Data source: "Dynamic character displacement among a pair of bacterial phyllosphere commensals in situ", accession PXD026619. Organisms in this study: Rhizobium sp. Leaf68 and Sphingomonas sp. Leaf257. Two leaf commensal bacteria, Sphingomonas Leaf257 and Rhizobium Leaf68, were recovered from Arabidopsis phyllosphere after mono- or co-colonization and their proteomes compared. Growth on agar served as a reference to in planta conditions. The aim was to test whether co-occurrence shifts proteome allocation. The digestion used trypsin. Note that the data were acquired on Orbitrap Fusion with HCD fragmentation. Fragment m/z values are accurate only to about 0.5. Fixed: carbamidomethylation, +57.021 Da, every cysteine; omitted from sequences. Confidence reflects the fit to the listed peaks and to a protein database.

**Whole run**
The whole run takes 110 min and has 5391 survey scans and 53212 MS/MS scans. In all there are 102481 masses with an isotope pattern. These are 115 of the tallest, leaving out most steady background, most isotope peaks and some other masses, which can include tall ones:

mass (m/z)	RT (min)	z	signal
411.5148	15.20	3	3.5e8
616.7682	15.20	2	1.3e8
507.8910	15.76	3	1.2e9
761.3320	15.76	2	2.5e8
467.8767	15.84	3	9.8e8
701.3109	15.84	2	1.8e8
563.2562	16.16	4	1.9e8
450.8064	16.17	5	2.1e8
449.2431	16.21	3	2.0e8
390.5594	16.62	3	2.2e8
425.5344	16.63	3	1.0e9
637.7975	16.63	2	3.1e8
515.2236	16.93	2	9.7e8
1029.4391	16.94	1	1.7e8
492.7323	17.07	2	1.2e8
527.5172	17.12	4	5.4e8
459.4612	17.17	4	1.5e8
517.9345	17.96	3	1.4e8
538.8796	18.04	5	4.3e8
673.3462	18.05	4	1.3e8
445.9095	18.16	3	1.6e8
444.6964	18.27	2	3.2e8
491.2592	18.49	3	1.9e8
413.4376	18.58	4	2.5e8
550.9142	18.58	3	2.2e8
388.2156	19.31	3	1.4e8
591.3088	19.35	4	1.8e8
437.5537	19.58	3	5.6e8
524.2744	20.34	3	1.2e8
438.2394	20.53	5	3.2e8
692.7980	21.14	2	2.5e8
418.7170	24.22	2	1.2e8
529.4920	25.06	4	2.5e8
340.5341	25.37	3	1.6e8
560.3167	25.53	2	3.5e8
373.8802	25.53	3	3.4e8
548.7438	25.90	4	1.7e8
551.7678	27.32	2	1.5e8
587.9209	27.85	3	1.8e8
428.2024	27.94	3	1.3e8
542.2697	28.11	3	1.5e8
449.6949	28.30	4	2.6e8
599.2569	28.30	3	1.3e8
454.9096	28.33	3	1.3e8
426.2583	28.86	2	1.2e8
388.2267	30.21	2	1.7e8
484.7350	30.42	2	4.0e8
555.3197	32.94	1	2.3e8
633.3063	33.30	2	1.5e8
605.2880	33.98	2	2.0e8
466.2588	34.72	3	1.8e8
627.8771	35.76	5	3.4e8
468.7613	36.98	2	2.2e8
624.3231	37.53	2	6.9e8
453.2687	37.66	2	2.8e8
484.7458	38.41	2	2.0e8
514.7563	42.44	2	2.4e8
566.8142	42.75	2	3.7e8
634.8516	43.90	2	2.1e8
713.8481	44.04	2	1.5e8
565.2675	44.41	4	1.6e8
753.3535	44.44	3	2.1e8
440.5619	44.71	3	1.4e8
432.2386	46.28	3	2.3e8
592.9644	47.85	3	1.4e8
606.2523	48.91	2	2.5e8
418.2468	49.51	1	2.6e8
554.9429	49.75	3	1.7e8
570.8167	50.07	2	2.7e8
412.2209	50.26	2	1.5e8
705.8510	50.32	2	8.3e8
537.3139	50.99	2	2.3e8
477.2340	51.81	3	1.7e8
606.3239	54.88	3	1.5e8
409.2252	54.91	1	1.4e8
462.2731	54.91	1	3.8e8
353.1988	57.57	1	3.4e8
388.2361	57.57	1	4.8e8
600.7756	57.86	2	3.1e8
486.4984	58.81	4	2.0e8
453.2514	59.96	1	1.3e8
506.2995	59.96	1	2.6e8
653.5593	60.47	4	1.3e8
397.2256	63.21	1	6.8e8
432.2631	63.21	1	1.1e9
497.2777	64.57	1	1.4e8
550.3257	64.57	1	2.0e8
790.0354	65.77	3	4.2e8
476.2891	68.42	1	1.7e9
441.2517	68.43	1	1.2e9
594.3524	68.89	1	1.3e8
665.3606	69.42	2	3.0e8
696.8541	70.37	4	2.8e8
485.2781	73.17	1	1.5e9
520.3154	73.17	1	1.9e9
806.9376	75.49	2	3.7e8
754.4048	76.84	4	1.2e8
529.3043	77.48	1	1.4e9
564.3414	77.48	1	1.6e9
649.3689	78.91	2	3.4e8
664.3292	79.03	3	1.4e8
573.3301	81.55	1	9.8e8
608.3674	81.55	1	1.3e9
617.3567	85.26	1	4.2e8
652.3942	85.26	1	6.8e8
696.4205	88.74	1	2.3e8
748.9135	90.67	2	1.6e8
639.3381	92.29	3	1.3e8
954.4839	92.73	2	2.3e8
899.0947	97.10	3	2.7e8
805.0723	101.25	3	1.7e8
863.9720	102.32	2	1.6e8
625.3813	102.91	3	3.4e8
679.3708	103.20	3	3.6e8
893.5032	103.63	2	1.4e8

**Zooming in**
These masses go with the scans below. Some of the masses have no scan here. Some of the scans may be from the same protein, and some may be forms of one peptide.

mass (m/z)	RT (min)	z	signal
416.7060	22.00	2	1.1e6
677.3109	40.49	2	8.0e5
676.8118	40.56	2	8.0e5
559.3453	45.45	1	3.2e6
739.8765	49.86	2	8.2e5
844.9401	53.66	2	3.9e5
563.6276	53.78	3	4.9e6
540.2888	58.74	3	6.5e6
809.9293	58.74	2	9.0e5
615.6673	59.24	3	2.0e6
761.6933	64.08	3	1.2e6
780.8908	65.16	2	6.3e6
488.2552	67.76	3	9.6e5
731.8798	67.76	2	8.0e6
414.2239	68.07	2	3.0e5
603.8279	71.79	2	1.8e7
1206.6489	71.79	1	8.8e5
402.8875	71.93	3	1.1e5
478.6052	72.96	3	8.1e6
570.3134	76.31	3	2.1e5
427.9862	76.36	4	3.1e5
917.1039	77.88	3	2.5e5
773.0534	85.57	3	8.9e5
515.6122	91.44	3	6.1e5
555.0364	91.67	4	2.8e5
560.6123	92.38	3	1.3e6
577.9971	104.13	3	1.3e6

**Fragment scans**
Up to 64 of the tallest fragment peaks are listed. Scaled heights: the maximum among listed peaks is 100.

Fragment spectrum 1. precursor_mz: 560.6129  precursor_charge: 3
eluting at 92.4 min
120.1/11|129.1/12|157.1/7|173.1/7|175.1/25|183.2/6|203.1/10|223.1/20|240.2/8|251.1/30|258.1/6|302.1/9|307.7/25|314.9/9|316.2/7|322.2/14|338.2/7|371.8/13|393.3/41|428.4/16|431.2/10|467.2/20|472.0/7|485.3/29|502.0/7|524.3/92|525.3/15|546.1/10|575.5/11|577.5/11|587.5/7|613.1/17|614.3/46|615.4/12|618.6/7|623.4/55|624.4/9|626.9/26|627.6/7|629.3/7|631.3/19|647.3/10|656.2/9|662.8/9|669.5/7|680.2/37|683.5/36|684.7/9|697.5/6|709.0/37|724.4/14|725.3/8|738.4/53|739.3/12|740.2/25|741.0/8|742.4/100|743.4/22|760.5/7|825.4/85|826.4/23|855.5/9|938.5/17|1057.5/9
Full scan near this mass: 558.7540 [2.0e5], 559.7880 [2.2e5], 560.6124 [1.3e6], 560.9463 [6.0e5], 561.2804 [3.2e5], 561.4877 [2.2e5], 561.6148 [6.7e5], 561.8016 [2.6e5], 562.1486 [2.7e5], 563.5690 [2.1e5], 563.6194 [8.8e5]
Identified fragments: F immonium (120.1), y1-H2O (157.1), y1 (175.1), a2 (223.1), b2 (251.1), b5(2+) (307.7), y2 (322.2), b3 (338.2), b6(2+) (371.8), y3 (393.3), b7(2+) (428.4), b4-H2O (467.2), b8(2+) (472.0), b4 (485.3), y4 (524.3), y4 isotope (525.3), b5 (614.3), b5 isotope (615.4), y5 (623.4), y5 isotope (624.4), b12(2+) (680.2), b6-H2O (724.4), y6 (738.4), y6 isotope (739.3), b6 (742.4), b6 isotope (743.4), y7 (825.4), y7 isotope (826.4), b7 (855.5), y8 (938.5), b9 (1057.5)
Peptide candidates:
1. HISFEQLSDVMAFR | 99%

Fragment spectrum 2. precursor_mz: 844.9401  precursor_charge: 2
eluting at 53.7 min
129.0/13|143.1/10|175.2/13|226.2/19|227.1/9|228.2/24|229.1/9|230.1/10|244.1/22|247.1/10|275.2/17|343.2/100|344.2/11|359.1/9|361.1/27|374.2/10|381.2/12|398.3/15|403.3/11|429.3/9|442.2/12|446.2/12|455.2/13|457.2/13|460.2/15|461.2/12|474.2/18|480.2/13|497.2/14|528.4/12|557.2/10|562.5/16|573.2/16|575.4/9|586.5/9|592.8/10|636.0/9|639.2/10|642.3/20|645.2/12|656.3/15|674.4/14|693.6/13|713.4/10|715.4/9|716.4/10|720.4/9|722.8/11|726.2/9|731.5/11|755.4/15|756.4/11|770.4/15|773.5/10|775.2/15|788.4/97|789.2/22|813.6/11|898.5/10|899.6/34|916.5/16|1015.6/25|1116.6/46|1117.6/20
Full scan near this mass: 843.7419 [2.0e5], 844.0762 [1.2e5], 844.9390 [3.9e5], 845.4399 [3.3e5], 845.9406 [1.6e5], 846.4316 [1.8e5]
Identified fragments: b2 (228.2), y2 (275.2), b3 (343.2), a4 (446.2), b4-NH3 (457.2), b4 (474.2), y4 (562.5), b5 (573.2), b6-H2O (656.3), b6 (674.4), y12(2+) (731.5), b7-H2O (755.4), b7 (773.5), y6 (788.4), y6 isotope (789.2), y7-NH3 (899.6), y7 (916.5), y8 (1015.6), y9 (1116.6), y9 isotope (1117.6)
Peptide candidates:
1. LNDMVTVQPETWKK | 99%

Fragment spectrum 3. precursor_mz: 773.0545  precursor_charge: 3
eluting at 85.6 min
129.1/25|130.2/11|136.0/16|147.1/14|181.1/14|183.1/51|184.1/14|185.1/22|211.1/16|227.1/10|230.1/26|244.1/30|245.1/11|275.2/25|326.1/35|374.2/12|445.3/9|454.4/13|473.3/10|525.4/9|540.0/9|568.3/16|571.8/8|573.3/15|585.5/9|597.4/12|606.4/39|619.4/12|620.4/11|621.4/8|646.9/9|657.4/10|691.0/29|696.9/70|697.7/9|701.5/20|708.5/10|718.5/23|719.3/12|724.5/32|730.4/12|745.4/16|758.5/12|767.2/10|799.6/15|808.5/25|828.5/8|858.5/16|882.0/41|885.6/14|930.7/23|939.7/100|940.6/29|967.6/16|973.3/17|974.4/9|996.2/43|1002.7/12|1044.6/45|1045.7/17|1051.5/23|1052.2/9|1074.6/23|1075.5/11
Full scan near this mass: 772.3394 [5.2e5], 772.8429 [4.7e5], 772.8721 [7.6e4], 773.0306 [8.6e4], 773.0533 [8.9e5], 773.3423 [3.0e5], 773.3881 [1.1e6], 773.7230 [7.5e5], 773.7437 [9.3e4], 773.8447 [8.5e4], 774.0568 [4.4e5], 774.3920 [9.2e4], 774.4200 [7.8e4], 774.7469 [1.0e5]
Identified fragments: b2 (129.1), Y immonium (136.0), y1 (147.1), b3 (230.1), y3 (275.2), y4 (374.2), y5 (445.3), y6 (573.3), y12(2+) (606.4), y20(3+) (696.9), y8 (745.4), prec-H2O(3+) (767.2), y16(2+) (808.5), y9 (858.5), y17(2+) (882.0), y18(2+) (939.7), y19(2+) (996.2), y20(2+) (1044.6), y11 (1074.6), y11 isotope (1075.5)
Peptide candidates:
1. GATPIDFAYAVHTDLGDQAVGAK | 99%

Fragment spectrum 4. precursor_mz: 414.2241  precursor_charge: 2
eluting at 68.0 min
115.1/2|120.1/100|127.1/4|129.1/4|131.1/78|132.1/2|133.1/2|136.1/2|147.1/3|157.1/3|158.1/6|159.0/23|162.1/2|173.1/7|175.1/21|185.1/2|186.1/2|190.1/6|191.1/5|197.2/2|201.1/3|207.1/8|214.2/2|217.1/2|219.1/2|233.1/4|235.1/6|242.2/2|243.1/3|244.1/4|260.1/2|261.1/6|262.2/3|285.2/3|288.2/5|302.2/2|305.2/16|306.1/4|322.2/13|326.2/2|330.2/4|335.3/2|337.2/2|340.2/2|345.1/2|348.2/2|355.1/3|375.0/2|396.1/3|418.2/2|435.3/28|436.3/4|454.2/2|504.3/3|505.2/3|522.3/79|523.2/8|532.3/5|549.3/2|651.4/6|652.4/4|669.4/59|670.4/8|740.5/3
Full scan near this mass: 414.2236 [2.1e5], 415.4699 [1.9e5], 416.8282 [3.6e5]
Identified fragments: F immonium (120.1), a2 (131.1), y1-H2O (157.1), y1-NH3 (158.1), b2 (159.0), y1 (175.1), b3-H2O (288.2), y2-NH3 (305.2), y2 (322.2), y3-NH3 (418.2), y3 (435.3), y3 isotope (436.3), y4-H2O (504.3), y4 (522.3), y4 isotope (523.2), y5-H2O (651.4), y5 (669.4), y5 isotope (670.4), y6 (740.5)
Peptide candidates:
1. SAFSIFR | 99%

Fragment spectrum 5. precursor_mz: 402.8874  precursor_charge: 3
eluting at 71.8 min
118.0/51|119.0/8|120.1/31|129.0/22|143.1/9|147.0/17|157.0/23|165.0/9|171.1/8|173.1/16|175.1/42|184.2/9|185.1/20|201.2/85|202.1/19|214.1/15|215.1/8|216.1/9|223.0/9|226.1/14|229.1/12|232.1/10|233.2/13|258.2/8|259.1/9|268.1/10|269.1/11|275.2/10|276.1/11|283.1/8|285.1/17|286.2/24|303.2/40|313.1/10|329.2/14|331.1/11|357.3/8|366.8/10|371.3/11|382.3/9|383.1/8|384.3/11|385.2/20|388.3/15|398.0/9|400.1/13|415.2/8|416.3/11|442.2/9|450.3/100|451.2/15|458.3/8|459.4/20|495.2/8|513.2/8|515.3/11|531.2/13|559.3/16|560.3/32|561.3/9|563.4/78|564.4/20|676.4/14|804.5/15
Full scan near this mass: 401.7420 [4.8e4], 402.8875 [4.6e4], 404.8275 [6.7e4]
Identified fragments: F immonium (120.1), y1 (175.1), a2 (201.2), b2 (229.1), y2-NH3 (286.2), y2 (303.2), b4-H2O (385.2), b5-H2O (442.2), y3 (450.3), y3 isotope (451.2), b6-H2O (513.2), b6 (531.2), y4 (563.4), y4 isotope (564.4), y5 (676.4), y7 (804.5)
Peptide candidates:
1. DLSSGAILFQR | 99%

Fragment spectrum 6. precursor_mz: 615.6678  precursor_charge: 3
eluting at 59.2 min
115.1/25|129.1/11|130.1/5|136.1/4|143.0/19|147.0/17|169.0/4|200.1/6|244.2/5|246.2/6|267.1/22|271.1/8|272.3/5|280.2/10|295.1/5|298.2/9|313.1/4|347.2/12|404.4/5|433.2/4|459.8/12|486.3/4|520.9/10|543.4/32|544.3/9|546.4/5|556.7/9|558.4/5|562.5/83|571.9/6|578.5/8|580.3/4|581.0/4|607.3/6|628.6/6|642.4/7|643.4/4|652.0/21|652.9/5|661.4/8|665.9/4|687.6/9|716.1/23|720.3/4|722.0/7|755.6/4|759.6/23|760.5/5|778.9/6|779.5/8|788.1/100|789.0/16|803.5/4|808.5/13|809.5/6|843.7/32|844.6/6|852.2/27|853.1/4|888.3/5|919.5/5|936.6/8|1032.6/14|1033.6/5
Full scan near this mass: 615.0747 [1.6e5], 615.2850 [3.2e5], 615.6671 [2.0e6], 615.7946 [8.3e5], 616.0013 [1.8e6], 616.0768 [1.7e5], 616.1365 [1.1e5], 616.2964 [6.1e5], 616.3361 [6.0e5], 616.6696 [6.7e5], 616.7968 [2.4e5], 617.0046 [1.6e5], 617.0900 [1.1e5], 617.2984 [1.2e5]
Identified fragments: none
Peptide candidates: unidentified

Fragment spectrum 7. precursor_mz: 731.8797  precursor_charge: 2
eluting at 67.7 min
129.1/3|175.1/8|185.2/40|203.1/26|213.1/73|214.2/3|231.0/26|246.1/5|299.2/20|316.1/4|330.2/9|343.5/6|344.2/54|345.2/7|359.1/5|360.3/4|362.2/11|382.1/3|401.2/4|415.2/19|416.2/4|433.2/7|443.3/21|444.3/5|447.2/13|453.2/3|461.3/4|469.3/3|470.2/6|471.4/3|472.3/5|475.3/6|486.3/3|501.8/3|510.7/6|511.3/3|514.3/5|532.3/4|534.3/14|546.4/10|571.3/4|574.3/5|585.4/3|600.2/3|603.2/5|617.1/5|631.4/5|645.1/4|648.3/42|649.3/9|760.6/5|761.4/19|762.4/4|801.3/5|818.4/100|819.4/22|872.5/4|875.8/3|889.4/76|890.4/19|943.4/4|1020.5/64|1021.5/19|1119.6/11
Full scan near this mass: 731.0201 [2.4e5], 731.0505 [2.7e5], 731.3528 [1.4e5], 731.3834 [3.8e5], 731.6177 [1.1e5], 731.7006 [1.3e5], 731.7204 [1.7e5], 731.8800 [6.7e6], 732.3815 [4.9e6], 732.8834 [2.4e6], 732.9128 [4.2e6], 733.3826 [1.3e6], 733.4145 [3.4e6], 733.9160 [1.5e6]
Identified fragments: y1 (175.1), a2 (185.2), b2 (213.1), y2 (246.1), a3 (316.1), b3 (344.2), a4 (415.2), b4 (443.3), b4 isotope (444.3), y4 (447.2), y10(2+) (510.7), y5 (534.3), a5 (546.4), b5 (574.3), y6-NH3 (631.4), y6 (648.3), y6 isotope (649.3), y7 (761.4), y7 isotope (762.4), y8-NH3 (801.3), y8 (818.4), y8 isotope (819.4), y9-NH3 (872.5), y9 (889.4), y9 isotope (890.4), y10 (1020.5), y10 isotope (1021.5), y11 (1119.6)
Peptide candidates:
1. LVMVMAGLNSSNAR | 99%

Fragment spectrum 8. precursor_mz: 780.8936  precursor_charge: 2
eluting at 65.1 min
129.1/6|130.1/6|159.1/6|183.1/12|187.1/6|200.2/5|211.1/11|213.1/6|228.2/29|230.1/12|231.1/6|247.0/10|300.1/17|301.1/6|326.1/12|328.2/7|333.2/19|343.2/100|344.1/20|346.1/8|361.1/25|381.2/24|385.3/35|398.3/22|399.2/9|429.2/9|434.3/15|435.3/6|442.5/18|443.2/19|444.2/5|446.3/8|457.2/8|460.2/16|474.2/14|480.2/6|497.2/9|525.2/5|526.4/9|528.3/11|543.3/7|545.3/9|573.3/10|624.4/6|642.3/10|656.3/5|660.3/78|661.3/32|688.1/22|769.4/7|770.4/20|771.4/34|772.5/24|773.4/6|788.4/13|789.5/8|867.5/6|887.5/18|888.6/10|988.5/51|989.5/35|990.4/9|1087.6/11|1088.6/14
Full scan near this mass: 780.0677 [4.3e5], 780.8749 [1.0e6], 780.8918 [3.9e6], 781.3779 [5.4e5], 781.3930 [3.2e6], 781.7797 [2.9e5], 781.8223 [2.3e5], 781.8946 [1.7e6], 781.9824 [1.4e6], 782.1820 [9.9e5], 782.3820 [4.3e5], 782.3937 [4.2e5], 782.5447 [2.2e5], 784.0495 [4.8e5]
Compared with scan 2, this peptide measures about 128.09 Da lighter. Shared peaks include that scan's b2, b3, b4, b5 and b7. Shifted by that mass: scan 2's y4 to 434.3 (y3 here), y6 to 660.3 (y5 here), y7 to 788.4 (y6 here), y8 to 887.5 (y7 here), y9 to 988.5 (y8 here).
Identified fragments: y1-H2O (129.1), W immonium (159.1), a2 (200.2), b2-NH3 (211.1), b2 (228.2), b3-NH3 (326.1), y2 (333.2), b3 (343.2), y3 (434.3), a4 (446.3), b4-NH3 (457.2), b4 (474.2), a5 or y4-H2O (545.3), b5 (573.3), y5-H2O (642.3), b6-H2O (656.3), y5 (660.3), y5 isotope (661.3), y6-H2O (770.4), b7 (773.4), y6 (788.4), y6 isotope (789.5), y7 (887.5), y7 isotope (888.6), y8 (988.5), y8 isotope (989.5), y9 (1087.6)
Peptide candidates:
1. LNDMVTVQPETWK | 99%

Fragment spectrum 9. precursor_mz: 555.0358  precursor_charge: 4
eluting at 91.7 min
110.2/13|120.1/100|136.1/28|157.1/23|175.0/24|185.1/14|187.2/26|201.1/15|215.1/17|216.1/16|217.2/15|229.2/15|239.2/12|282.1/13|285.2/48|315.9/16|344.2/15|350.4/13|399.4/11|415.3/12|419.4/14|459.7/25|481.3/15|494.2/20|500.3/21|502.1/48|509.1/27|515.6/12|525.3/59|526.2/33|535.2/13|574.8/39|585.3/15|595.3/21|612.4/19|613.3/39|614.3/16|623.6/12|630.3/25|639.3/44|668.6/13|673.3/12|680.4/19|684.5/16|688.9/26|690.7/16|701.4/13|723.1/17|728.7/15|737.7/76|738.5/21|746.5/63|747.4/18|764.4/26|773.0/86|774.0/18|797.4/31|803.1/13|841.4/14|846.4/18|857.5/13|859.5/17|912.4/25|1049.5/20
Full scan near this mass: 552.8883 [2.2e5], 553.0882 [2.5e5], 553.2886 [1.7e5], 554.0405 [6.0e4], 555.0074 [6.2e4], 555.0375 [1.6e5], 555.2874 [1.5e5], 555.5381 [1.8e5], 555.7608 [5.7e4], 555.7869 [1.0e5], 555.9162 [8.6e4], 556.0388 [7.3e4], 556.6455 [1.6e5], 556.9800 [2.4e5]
Identified fragments: H immonium (110.2), F immonium (120.1), y1-H2O (157.1), y1 (175.0), b2 (285.2), y6(2+) (399.4), y3 (419.4), b4 (500.3), y8(2+) (525.3), b9(2+) (535.2), y9(2+) (574.8), b5-H2O (595.3), b5 (613.3), b5 isotope (614.3), y10(2+) (639.3), y5 (684.5), y11(2+) (688.9), y12(2+) (746.5), y6 (797.4), y13(2+) (803.1), b7 (841.4), y14(2+) (859.5), y7 (912.4), y8 (1049.5)
Peptide candidates:
1. FHTNLIDVEVHDLQHLMR | 99%

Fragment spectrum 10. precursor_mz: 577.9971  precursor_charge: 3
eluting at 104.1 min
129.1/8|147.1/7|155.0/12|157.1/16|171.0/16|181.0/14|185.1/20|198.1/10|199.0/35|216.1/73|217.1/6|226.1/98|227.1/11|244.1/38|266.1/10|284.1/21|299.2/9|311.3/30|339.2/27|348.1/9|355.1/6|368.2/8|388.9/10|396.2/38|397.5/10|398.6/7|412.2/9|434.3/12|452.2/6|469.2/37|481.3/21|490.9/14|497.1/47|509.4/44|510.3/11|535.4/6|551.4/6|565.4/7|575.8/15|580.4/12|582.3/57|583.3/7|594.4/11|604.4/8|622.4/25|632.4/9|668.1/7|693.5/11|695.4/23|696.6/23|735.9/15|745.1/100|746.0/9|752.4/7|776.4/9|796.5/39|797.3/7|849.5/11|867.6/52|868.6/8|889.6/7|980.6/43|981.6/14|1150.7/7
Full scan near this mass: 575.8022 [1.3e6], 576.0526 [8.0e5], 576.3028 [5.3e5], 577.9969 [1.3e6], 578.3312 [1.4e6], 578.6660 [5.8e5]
Identified fragments: y1-H2O (129.1), y1 (147.1), a2 (216.1), b2-H2O (226.1), b2 (244.1), y2-H2O (266.1), y2 (284.1), y6(2+) (348.1), y3 (412.2), y8(2+) (434.3), b5 or y4 (469.2), y9(2+) (490.9), y15(3+) (497.1), b12(2+) or y11(2+) (575.8), y5 or b6 (582.3), b13(2+) or y12(2+) (632.4), y13(2+) (668.1), y6 (695.4), y14(2+) (696.6), y15(2+) (745.1), b8 (752.4), y7 (796.5), y7 isotope (797.3), y8-H2O (849.5), y8 (867.6), y8 isotope (868.6), y9 (980.6), y9 isotope (981.6)
Peptide candidates:
1. NEPGALGILATIIGQHK | 99%

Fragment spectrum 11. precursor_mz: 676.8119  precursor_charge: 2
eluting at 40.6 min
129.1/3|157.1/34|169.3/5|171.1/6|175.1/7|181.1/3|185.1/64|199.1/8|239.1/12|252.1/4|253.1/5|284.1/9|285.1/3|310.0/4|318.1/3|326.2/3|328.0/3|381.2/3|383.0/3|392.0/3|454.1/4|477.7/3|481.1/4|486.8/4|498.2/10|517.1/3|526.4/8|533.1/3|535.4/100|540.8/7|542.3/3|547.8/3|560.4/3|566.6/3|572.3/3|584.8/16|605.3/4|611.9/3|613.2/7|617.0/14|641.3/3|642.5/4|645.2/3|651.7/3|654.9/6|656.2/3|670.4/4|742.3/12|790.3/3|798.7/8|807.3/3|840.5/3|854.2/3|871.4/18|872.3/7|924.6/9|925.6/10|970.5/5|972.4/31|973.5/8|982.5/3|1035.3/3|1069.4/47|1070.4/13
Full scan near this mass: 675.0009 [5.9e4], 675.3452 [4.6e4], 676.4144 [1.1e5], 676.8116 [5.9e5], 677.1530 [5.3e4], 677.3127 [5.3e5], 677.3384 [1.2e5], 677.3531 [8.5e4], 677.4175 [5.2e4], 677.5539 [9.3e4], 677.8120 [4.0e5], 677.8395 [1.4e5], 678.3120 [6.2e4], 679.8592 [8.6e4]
Identified fragments: a2 or y1-H2O (157.1), y1 (175.1), b2 (185.1), b3 (284.1), b4 (381.2), y7(2+) (486.8), y3 (498.2), y8-H2O(2+) (526.4), y8(2+) (535.4), y9(2+) (584.8), y4 (613.2), y10(2+) (641.3), y5 (742.3), y6-NH3 (854.2), y6 (871.4), y6 isotope (872.3), y7 (972.4), y7 isotope (973.5), y8 (1069.4), y8 isotope (1070.4)
Peptide candidates:
1. AIVPTEEDCYR | 99%

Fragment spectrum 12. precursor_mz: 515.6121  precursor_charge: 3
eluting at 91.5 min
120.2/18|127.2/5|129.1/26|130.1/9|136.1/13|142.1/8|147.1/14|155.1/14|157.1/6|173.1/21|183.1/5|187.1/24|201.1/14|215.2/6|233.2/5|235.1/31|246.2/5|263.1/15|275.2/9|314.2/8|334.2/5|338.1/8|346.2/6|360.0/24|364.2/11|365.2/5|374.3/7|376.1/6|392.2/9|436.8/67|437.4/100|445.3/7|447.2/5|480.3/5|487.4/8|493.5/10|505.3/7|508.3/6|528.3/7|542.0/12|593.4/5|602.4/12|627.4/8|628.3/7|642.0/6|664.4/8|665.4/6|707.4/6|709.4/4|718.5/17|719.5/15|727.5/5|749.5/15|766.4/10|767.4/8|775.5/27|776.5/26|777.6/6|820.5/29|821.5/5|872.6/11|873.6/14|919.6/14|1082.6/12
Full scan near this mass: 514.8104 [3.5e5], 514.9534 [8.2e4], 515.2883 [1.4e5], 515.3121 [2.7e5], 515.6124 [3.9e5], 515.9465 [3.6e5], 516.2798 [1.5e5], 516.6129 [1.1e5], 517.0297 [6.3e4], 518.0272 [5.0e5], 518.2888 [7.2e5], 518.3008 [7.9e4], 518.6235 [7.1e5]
Identified fragments: F immonium (120.2), Y immonium (136.1), y1 (147.1), a2 (235.1), b2 (263.1), y2 (275.2), b3-H2O (346.2), b3 (364.2), y3 (374.3), b4-H2O (445.3), y4 (487.4), y9(2+) (542.0), y5 (602.4), y11(2+) (642.0), y6 (749.5), y7 (820.5), y7 isotope (821.5), y8 (919.6), y9 (1082.6)
Peptide candidates:
1. MMTVYVAFDLVKK | 99%

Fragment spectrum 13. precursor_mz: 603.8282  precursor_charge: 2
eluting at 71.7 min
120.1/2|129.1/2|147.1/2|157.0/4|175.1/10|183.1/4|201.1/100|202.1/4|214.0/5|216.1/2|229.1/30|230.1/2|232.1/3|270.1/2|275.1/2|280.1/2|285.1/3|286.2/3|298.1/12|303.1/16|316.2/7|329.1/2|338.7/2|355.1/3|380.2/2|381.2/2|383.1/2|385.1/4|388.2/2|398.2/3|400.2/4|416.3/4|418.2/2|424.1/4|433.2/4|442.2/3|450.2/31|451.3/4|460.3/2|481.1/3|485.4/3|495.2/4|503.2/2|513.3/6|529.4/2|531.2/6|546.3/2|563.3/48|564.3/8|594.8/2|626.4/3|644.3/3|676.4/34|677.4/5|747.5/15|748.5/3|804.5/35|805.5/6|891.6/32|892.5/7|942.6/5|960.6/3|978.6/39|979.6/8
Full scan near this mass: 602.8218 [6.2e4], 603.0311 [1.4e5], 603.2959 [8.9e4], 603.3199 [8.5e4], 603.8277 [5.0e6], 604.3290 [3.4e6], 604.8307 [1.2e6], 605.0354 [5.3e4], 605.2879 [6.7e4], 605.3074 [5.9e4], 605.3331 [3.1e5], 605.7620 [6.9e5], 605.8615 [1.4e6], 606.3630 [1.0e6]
Same neutral mass as scan 5, at another charge and at about the same time. Recurring here: scan 5's b2, b6, y1, y2, y3, y4, y5 and y7.
Identified fragments: F immonium (120.1), y1-H2O (157.0), y1 (175.1), a2 (201.1), b2 (229.1), y2-H2O (285.1), b3-H2O (298.1), y2 (303.1), b3 (316.2), b4-H2O (385.1), y3-NH3 (433.2), b5-H2O (442.2), y3 (450.2), y3 isotope (451.3), b5 (460.3), a6 (503.2), b6-H2O (513.3), b6 (531.2), y4 (563.3), y4 isotope (564.3), b7-H2O (626.4), b7 (644.3), y5 (676.4), y5 isotope (677.4), y6 (747.5), y6 isotope (748.5), y7 (804.5), y7 isotope (805.5), y8 (891.6), y8 isotope (892.5), y9-H2O (960.6), y9 (978.6), y9 isotope (979.6)
Peptide candidates:
1. DLSSGAILFQR | 99%

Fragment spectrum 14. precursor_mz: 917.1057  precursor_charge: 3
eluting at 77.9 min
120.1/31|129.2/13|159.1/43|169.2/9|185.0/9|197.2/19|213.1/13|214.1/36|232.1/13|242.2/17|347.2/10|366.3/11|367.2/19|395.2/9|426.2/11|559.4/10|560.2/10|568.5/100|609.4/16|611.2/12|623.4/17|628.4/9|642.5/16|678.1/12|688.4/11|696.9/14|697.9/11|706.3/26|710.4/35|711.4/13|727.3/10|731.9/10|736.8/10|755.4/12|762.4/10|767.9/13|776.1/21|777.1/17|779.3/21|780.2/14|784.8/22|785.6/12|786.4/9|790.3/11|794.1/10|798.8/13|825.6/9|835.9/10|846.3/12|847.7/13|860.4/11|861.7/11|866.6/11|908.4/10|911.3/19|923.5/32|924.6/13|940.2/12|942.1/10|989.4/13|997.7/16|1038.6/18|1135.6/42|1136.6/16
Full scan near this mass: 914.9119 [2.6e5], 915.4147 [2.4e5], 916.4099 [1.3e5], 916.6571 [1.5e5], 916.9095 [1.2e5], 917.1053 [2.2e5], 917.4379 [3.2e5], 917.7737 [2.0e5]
Identified fragments: F immonium (120.1), W immonium (159.1), a2 (214.1), b2 (242.2), y3 (347.2), y11(2+) (568.5), y5 (609.4), y6 (710.4), y6 isotope (711.4), y8 (866.6), prec-H2O(3+) (911.3), y9 (923.5), y9 isotope (924.6), y10 (1038.6), y11 (1135.6), y11 isotope (1136.6)
Peptide candidates:
1. QIGLNNSHFGTSN(+0.98)GWPDGGVTYVTAR | 65%
2. QIGLNN(+0.98)SHFGTSNGWPDGGVTYVTAR | 10%
3. QIGLN(+0.98)NSHFGTSNGWPDGGVTYVTAR | 10%
4. anything else | 15%

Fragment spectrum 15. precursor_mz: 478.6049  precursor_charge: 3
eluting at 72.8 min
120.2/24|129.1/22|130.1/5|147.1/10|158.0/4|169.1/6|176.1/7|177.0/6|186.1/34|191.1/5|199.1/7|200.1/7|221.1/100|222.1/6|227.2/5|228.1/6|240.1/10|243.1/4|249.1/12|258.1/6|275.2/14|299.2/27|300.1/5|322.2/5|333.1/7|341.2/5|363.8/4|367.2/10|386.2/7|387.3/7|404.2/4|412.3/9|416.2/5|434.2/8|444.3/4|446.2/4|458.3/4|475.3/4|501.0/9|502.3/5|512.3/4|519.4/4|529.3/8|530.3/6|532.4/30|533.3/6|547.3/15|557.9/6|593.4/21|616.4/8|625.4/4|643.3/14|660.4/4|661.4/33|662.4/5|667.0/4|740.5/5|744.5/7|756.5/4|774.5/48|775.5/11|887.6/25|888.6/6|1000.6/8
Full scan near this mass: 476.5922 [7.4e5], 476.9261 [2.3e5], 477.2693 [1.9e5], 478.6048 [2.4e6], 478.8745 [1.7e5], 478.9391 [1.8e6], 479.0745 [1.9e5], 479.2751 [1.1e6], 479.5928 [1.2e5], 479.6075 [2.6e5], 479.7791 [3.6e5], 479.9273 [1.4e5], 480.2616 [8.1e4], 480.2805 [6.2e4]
Identified fragments: F immonium (120.2), y1-H2O (129.1), y1 (147.1), y9(2+) or b9(2+) (501.0), b10(2+) (529.3), y9 or b9 (1000.6)
Peptide candidates:
1. GFTKVELKPGETK | 80%
2. anything else | 20%

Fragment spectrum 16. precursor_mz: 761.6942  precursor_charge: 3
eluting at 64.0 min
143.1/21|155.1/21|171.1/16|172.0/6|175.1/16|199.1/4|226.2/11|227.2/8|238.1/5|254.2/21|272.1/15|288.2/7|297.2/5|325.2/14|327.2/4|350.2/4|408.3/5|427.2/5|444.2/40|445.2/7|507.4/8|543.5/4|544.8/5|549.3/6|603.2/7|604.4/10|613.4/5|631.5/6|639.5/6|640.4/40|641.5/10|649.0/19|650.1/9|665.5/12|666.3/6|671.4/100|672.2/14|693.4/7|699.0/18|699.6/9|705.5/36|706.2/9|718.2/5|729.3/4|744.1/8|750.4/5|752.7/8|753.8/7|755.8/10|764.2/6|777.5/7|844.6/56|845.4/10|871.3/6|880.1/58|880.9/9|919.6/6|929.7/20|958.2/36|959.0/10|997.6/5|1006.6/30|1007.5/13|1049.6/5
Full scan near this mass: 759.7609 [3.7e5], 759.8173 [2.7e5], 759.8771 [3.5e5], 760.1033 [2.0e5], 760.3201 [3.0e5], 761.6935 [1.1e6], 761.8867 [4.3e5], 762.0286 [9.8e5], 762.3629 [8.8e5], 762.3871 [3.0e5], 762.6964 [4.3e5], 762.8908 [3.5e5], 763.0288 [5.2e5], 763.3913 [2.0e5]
Identified fragments: a2 (143.1), b2 (171.1), y1 (175.1), b3-H2O (254.2), y4 (444.2), y4 isotope (445.2), b6-H2O (507.4), y9(2+) (549.3), y10-H2O(2+) (604.4), y10(2+) (613.4), y6 (640.4), y6 isotope (641.5), y11(2+) (649.0), y18(3+) (671.4), y12(2+) (705.5), prec-H2O(3+) (755.8), y7 (777.5), y14(2+) (844.6), y15(2+) (880.1), y16(2+) (929.7), y17(2+) (958.2), y18(2+) (1006.6)
Peptide candidates:
1. GLTPGVAYDLAQCCHPVPGDR | 99%

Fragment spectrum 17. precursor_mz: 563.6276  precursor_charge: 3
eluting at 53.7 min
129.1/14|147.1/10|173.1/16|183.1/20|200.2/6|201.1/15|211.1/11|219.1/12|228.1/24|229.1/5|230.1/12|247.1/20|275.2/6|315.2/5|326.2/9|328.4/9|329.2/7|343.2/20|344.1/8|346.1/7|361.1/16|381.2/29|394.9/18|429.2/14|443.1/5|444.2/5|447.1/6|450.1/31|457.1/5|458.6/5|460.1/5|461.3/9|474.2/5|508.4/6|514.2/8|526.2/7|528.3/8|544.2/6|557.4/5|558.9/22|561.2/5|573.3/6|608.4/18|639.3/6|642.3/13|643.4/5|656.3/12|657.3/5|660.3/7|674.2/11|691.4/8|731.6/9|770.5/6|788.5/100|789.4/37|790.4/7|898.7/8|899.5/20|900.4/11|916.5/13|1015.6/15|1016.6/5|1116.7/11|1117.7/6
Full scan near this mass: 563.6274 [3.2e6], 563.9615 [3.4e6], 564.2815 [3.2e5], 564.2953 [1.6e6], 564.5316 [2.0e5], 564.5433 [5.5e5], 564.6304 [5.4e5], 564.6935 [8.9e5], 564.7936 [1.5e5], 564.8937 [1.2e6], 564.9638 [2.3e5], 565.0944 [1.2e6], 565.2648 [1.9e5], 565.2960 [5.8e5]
Same neutral mass as scan 2, in a different charge state and at about the same time. Shared peaks include that scan's b4, b5, y2, y6, y7, y8, y9 and y12(2+).
Identified fragments: y1-H2O (129.1), y1 (147.1), a2 (200.2), b2-NH3 (211.1), b2 (228.1), y2 (275.2), a3 (315.2), b3-NH3 (326.2), b3 (343.2), y5(2+) (346.1), y6(2+) (394.9), b4-NH3 (457.1), y3 (461.3), b4 (474.2), y8(2+) (508.4), y9(2+) (558.9), b5 (573.3), y10(2+) (608.4), b6-H2O (656.3), y11(2+) (674.2), y5 (691.4), y12(2+) (731.6), y6 (788.5), y6 isotope (789.4), y7-NH3 (899.5), y7-NH3 isotope (900.4), y7 (916.5), y8 (1015.6), y8 isotope (1016.6), y9 (1116.7), y9 isotope (1117.7)
Peptide candidates:
1. LNDMVTVQPETWKK | 99%

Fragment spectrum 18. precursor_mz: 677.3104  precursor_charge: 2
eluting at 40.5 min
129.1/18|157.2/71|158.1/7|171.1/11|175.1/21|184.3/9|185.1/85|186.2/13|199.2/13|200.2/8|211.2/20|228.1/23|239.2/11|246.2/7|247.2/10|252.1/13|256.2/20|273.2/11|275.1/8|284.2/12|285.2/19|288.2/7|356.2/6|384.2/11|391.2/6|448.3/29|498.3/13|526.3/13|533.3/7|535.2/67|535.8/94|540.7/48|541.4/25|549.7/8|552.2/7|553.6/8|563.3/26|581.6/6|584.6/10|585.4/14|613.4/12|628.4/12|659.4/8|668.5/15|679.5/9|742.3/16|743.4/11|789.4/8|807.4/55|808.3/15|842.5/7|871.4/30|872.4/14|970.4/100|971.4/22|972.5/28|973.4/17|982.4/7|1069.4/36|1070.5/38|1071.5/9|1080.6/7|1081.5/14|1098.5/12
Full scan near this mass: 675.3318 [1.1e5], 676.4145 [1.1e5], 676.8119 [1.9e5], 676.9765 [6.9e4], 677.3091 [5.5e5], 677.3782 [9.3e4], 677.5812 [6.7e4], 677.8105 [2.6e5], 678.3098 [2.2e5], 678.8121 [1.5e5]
Identified fragments: a2 or y1-H2O (157.2), y1 (175.1), b2 (185.1), a3 (256.2), b3 (284.2), y3 (498.3), y8(2+) (535.2), y4 (613.4), y5 (742.3), y6 (871.4), y6 isotope (872.4), y7 (972.5), y7 isotope (973.4), y8 (1069.4)
Peptide candidates:
1. AIVPTEEDCYR with an M+1 precursor | 99%

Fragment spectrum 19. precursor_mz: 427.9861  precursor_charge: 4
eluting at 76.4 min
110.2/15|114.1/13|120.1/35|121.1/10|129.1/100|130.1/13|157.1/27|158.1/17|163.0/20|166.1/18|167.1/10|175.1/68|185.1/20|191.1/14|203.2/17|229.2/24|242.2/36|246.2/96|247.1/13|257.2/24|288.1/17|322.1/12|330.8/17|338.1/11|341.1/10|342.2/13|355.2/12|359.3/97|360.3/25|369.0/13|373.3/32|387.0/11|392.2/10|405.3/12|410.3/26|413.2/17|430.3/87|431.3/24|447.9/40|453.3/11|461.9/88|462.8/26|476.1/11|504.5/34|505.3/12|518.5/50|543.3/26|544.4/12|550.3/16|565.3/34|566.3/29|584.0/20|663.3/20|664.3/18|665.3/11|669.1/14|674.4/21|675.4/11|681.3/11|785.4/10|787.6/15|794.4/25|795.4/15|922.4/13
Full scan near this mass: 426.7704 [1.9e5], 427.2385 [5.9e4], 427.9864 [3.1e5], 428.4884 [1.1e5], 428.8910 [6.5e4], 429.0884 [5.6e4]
Identified fragments: H immonium (110.2), y1-H2O (157.1), y1 (175.1), y2-NH3 (229.2), b2 (242.2), y2 (246.2), b3-H2O (355.2), y3 (359.3), y3 isotope (360.3), b3 (373.3), y4-NH3 (413.2), y4 (430.3), y4 isotope (431.3), b8(2+) (461.9), b9(2+) (518.5), y5 (543.3), y5 isotope (544.4), b10(2+) (584.0), y12(2+) (669.1), y6 (674.4), y6 isotope (675.4), b7 (785.4), y7 (787.6), b8 (922.4)
Peptide candidates:
1. LKMPDEAHLMIAIAR | 99%

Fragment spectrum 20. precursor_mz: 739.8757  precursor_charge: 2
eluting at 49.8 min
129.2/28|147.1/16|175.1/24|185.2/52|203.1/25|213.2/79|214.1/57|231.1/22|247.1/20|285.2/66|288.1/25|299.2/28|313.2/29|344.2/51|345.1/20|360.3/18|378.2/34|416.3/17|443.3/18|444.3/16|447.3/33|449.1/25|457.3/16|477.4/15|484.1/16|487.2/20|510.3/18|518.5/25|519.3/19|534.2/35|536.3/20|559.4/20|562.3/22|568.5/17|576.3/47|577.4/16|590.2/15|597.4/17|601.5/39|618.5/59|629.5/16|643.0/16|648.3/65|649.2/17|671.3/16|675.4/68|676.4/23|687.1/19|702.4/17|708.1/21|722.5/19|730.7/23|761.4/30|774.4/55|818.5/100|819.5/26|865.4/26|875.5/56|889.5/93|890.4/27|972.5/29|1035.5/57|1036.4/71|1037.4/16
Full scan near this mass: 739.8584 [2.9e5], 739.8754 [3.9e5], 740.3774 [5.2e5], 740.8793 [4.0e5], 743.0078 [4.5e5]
Compared with scan 7, the neutral mass is about 15.99 Da heavier. The peaks in common include that scan's b4, y1, y4, y5, y6, y7, y8 and y9. Shifted by that mass: that scan's b5 to 590.2, y10 to 1036.4.
Identified fragments: y1 (175.1), a2 (185.2), b2 (213.2), b3 (344.2), y3 (360.3), b4 (443.3), y4 (447.3), y5 (534.2), a5 (562.3), y11(2+) (568.5), b5 (590.2), y6 (648.3), y6 isotope (649.2), y7 (761.4), y8 (818.5), y8 isotope (819.5), y9 (889.5), y9 isotope (890.4), y10 (1036.4), y10 isotope (1037.4)
Peptide candidates:
1. LVMVM(+15.99)AGLNSSNAR | 99%

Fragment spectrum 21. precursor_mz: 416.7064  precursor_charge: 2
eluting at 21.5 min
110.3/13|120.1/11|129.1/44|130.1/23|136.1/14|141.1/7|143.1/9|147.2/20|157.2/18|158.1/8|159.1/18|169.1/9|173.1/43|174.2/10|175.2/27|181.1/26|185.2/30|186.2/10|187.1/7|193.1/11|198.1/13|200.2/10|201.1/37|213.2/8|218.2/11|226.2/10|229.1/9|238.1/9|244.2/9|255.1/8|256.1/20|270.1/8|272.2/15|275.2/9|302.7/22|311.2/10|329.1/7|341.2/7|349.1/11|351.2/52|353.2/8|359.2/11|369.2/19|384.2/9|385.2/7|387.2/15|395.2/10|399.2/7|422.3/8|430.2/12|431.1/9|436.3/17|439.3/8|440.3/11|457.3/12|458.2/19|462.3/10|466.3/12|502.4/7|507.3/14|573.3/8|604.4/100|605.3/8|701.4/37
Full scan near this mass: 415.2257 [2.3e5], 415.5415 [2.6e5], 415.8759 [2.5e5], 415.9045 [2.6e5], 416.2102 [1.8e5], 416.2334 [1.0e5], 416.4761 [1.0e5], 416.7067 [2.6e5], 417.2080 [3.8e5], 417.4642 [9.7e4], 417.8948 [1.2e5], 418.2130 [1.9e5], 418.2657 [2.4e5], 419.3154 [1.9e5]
Identified fragments: y1-H2O (129.1), y1 (147.2), y2-H2O (200.2), a2 (201.1), y2 (218.2), b2 (229.1), y6(2+) (302.7), y3 (349.1), y7(2+) (351.2), y4 (436.3), b5-H2O (466.3), y5 (507.3), y6 (604.4), y6 isotope (605.3), y7 (701.4)
Peptide candidates:
1. MPPASMAK | 99%

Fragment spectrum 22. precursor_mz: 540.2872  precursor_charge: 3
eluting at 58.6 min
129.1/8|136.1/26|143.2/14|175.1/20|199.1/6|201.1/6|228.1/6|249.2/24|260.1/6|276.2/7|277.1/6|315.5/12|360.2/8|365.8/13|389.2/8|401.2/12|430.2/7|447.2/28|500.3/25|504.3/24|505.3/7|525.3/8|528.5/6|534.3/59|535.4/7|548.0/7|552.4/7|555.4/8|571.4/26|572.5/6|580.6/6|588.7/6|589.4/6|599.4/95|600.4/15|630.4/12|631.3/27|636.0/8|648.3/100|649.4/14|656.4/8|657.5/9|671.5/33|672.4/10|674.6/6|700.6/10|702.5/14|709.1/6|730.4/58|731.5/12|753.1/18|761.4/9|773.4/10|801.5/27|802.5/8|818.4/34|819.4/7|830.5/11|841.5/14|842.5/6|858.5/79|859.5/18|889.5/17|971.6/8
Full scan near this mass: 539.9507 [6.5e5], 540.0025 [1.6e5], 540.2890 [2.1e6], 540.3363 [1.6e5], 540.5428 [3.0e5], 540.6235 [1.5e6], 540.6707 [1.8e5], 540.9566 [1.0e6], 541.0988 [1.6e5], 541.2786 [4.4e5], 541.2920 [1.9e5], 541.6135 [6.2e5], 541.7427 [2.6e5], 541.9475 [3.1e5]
Relative to scan 7, the neutral mass is about 156.09 Da heavier. The peaks in common include that scan's y1, y4, y5, y6, y7, y8 and y9. Moved by the same mass: that scan's b3 to 500.3 (b4 here), b4 to 599.4 (b5 here), b5 to 730.4 (b6 here).
Identified fragments: a1 (129.1), b2(2+) (136.1), y1 (175.1), y2-H2O (228.1), y3 (360.2), b6(2+) (365.8), y4 (447.2), b4 (500.3), y5 (534.3), y5 isotope (535.4), a5 (571.4), b5 (599.4), b5 isotope (600.4), b12(2+) or y6-H2O (630.4), y6-NH3 (631.3), y6 (648.3), y6 isotope (649.4), a6 (702.5), b6 (730.4), b6 isotope (731.5), y7 (761.4), b7 (801.5), b7 isotope (802.5), y8 (818.4), y8 isotope (819.4), b8-NH3 (841.5), b8-NH3 isotope (842.5), b8 (858.5), b8 isotope (859.5), y9 (889.5), b9 (971.6)
Peptide candidates:
1. RLVMVMAGLNSSNAR | 99%

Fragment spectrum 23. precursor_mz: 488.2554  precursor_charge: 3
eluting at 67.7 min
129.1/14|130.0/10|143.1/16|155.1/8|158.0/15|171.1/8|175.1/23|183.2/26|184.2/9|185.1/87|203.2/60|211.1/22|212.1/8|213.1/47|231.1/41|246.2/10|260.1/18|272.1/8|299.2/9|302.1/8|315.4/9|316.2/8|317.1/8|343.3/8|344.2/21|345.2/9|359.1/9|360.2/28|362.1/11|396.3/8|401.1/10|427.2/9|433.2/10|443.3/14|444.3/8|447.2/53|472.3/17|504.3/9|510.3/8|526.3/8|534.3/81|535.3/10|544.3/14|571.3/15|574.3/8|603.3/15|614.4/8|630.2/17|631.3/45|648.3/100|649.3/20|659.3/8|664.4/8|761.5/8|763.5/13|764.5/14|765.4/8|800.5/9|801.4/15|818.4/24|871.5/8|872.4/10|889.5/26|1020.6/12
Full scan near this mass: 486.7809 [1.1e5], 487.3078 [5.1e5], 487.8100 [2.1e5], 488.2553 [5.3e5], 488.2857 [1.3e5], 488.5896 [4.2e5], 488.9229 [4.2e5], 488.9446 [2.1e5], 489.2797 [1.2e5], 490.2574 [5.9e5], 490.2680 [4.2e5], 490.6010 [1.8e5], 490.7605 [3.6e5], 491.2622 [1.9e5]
The same neutral mass as scan 7, in a different charge state and at about the same time. Recurring here: scan 7's y2, y4, y5, y6, y7, y8, y9 and y10.
Identified fragments: y1 (175.1), a2 (185.1), b2 (213.1), y2 (246.2), b3 (344.2), y3 (360.2), b4 (443.3), y4 (447.2), y5 (534.3), y5 isotope (535.3), b5 (574.3), y6-NH3 (631.3), y6 (648.3), y6 isotope (649.3), y7 (761.5), y8-NH3 (801.4), y8 (818.4), y9-H2O (871.5), y9-NH3 (872.4), y9 (889.5), y10 (1020.6)
Peptide candidates:
1. LVMVMAGLNSSNAR | 99%

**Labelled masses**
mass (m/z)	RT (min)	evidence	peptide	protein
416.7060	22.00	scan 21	MPPASMAK	serine-type D-Ala-D-Ala carboxypeptidase (A0A7Y7UQT7)
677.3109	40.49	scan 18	AIVPTEEDCYR with an M+1 precursor	GTP pyrophosphokinase rsh (A0A147HU69)
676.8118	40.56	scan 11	AIVPTEEDCYR	GTP pyrophosphokinase rsh (A0A147HU69)
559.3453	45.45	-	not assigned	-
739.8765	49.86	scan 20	LVMVM(+15.99)AGLNSSNAR	a variant or close relative of serine-type D-Ala-D-Ala carboxypeptidase (A0A7Y7UQT7)
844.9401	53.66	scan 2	LNDMVTVQPETWKK	a variant or close relative of serine-type D-Ala-D-Ala carboxypeptidase (A0A7Y7UQT7)
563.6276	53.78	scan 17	LNDMVTVQPETWKK	a variant or close relative of serine-type D-Ala-D-Ala carboxypeptidase (A0A7Y7UQT7)
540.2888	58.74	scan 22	RLVMVMAGLNSSNAR	a variant or close relative of serine-type D-Ala-D-Ala carboxypeptidase (A0A7Y7UQT7)
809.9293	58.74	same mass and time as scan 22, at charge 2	RLVMVMAGLNSSNAR	a variant or close relative of serine-type D-Ala-D-Ala carboxypeptidase (A0A7Y7UQT7)
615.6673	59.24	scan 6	not assigned	-
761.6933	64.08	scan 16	GLTPGVAYDLAQCCHPVPGDR	GTP pyrophosphokinase rsh (A0A147HU69)
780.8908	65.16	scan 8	LNDMVTVQPETWK	a variant or close relative of serine-type D-Ala-D-Ala carboxypeptidase (A0A7Y7UQT7)
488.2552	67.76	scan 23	LVMVMAGLNSSNAR	a variant or close relative of serine-type D-Ala-D-Ala carboxypeptidase (A0A7Y7UQT7)
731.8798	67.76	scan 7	LVMVMAGLNSSNAR	a variant or close relative of serine-type D-Ala-D-Ala carboxypeptidase (A0A7Y7UQT7)
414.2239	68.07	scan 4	SAFSIFR	GTP pyrophosphokinase rsh (A0A147HU69)
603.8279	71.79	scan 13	DLSSGAILFQR	serine-type D-Ala-D-Ala carboxypeptidase (A0A7Y7UQT7)
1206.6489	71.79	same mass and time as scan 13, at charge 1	DLSSGAILFQR	serine-type D-Ala-D-Ala carboxypeptidase (A0A7Y7UQT7)
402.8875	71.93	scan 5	DLSSGAILFQR	serine-type D-Ala-D-Ala carboxypeptidase (A0A7Y7UQT7)
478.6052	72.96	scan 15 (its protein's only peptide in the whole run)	GFTKVELKPGETK (uncertain)	Beta-D-glucoside glucohydrolase (A0A2Z4YKN7), if the peptide is right (rests on one peptide)
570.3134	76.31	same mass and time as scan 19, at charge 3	LKMPDEAHLMIAIAR	GTP pyrophosphokinase rsh (A0A147HU69)
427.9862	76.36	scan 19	LKMPDEAHLMIAIAR	GTP pyrophosphokinase rsh (A0A147HU69)
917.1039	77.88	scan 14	QIGLNNSHFGTSN(+0.98)GWPDGGVTYVTAR (uncertain)	serine-type D-Ala-D-Ala carboxypeptidase (A0A7Y7UQT7)
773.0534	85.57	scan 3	GATPIDFAYAVHTDLGDQAVGAK	GTP pyrophosphokinase rsh (A0A147HU69)
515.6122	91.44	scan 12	MMTVYVAFDLVKK	serine-type D-Ala-D-Ala carboxypeptidase (A0A7Y7UQT7)
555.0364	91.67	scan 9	FHTNLIDVEVHDLQHLMR	GTP pyrophosphokinase rsh (A0A147HU69)
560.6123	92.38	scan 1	HISFEQLSDVMAFR	GTP pyrophosphokinase rsh (A0A147HU69)
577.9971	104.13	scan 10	NEPGALGILATIIGQHK	GTP pyrophosphokinase rsh (A0A147HU69)

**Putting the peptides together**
- Scans 1, 3, 4, 9, 10, 11, 16, 18 and 19: 8 peptides of GTP pyrophosphokinase rsh (NS319_14010, A0A147HU69, Sphingomonas sanguinis). These scans cover residues 240-246, 252-276, 399-421, 509-523, 558-578, 634-650 and 665-682 of its 699 residues.
- Scans 2, 5, 7, 8, 12, 13, 14, 17, 20, 21, 22 and 23: 8 peptides of serine-type D-Ala-D-Ala carboxypeptidase (HKX05_07025, A0A7Y7UQT7, Sphingomonas sanguinis) or of its close relatives.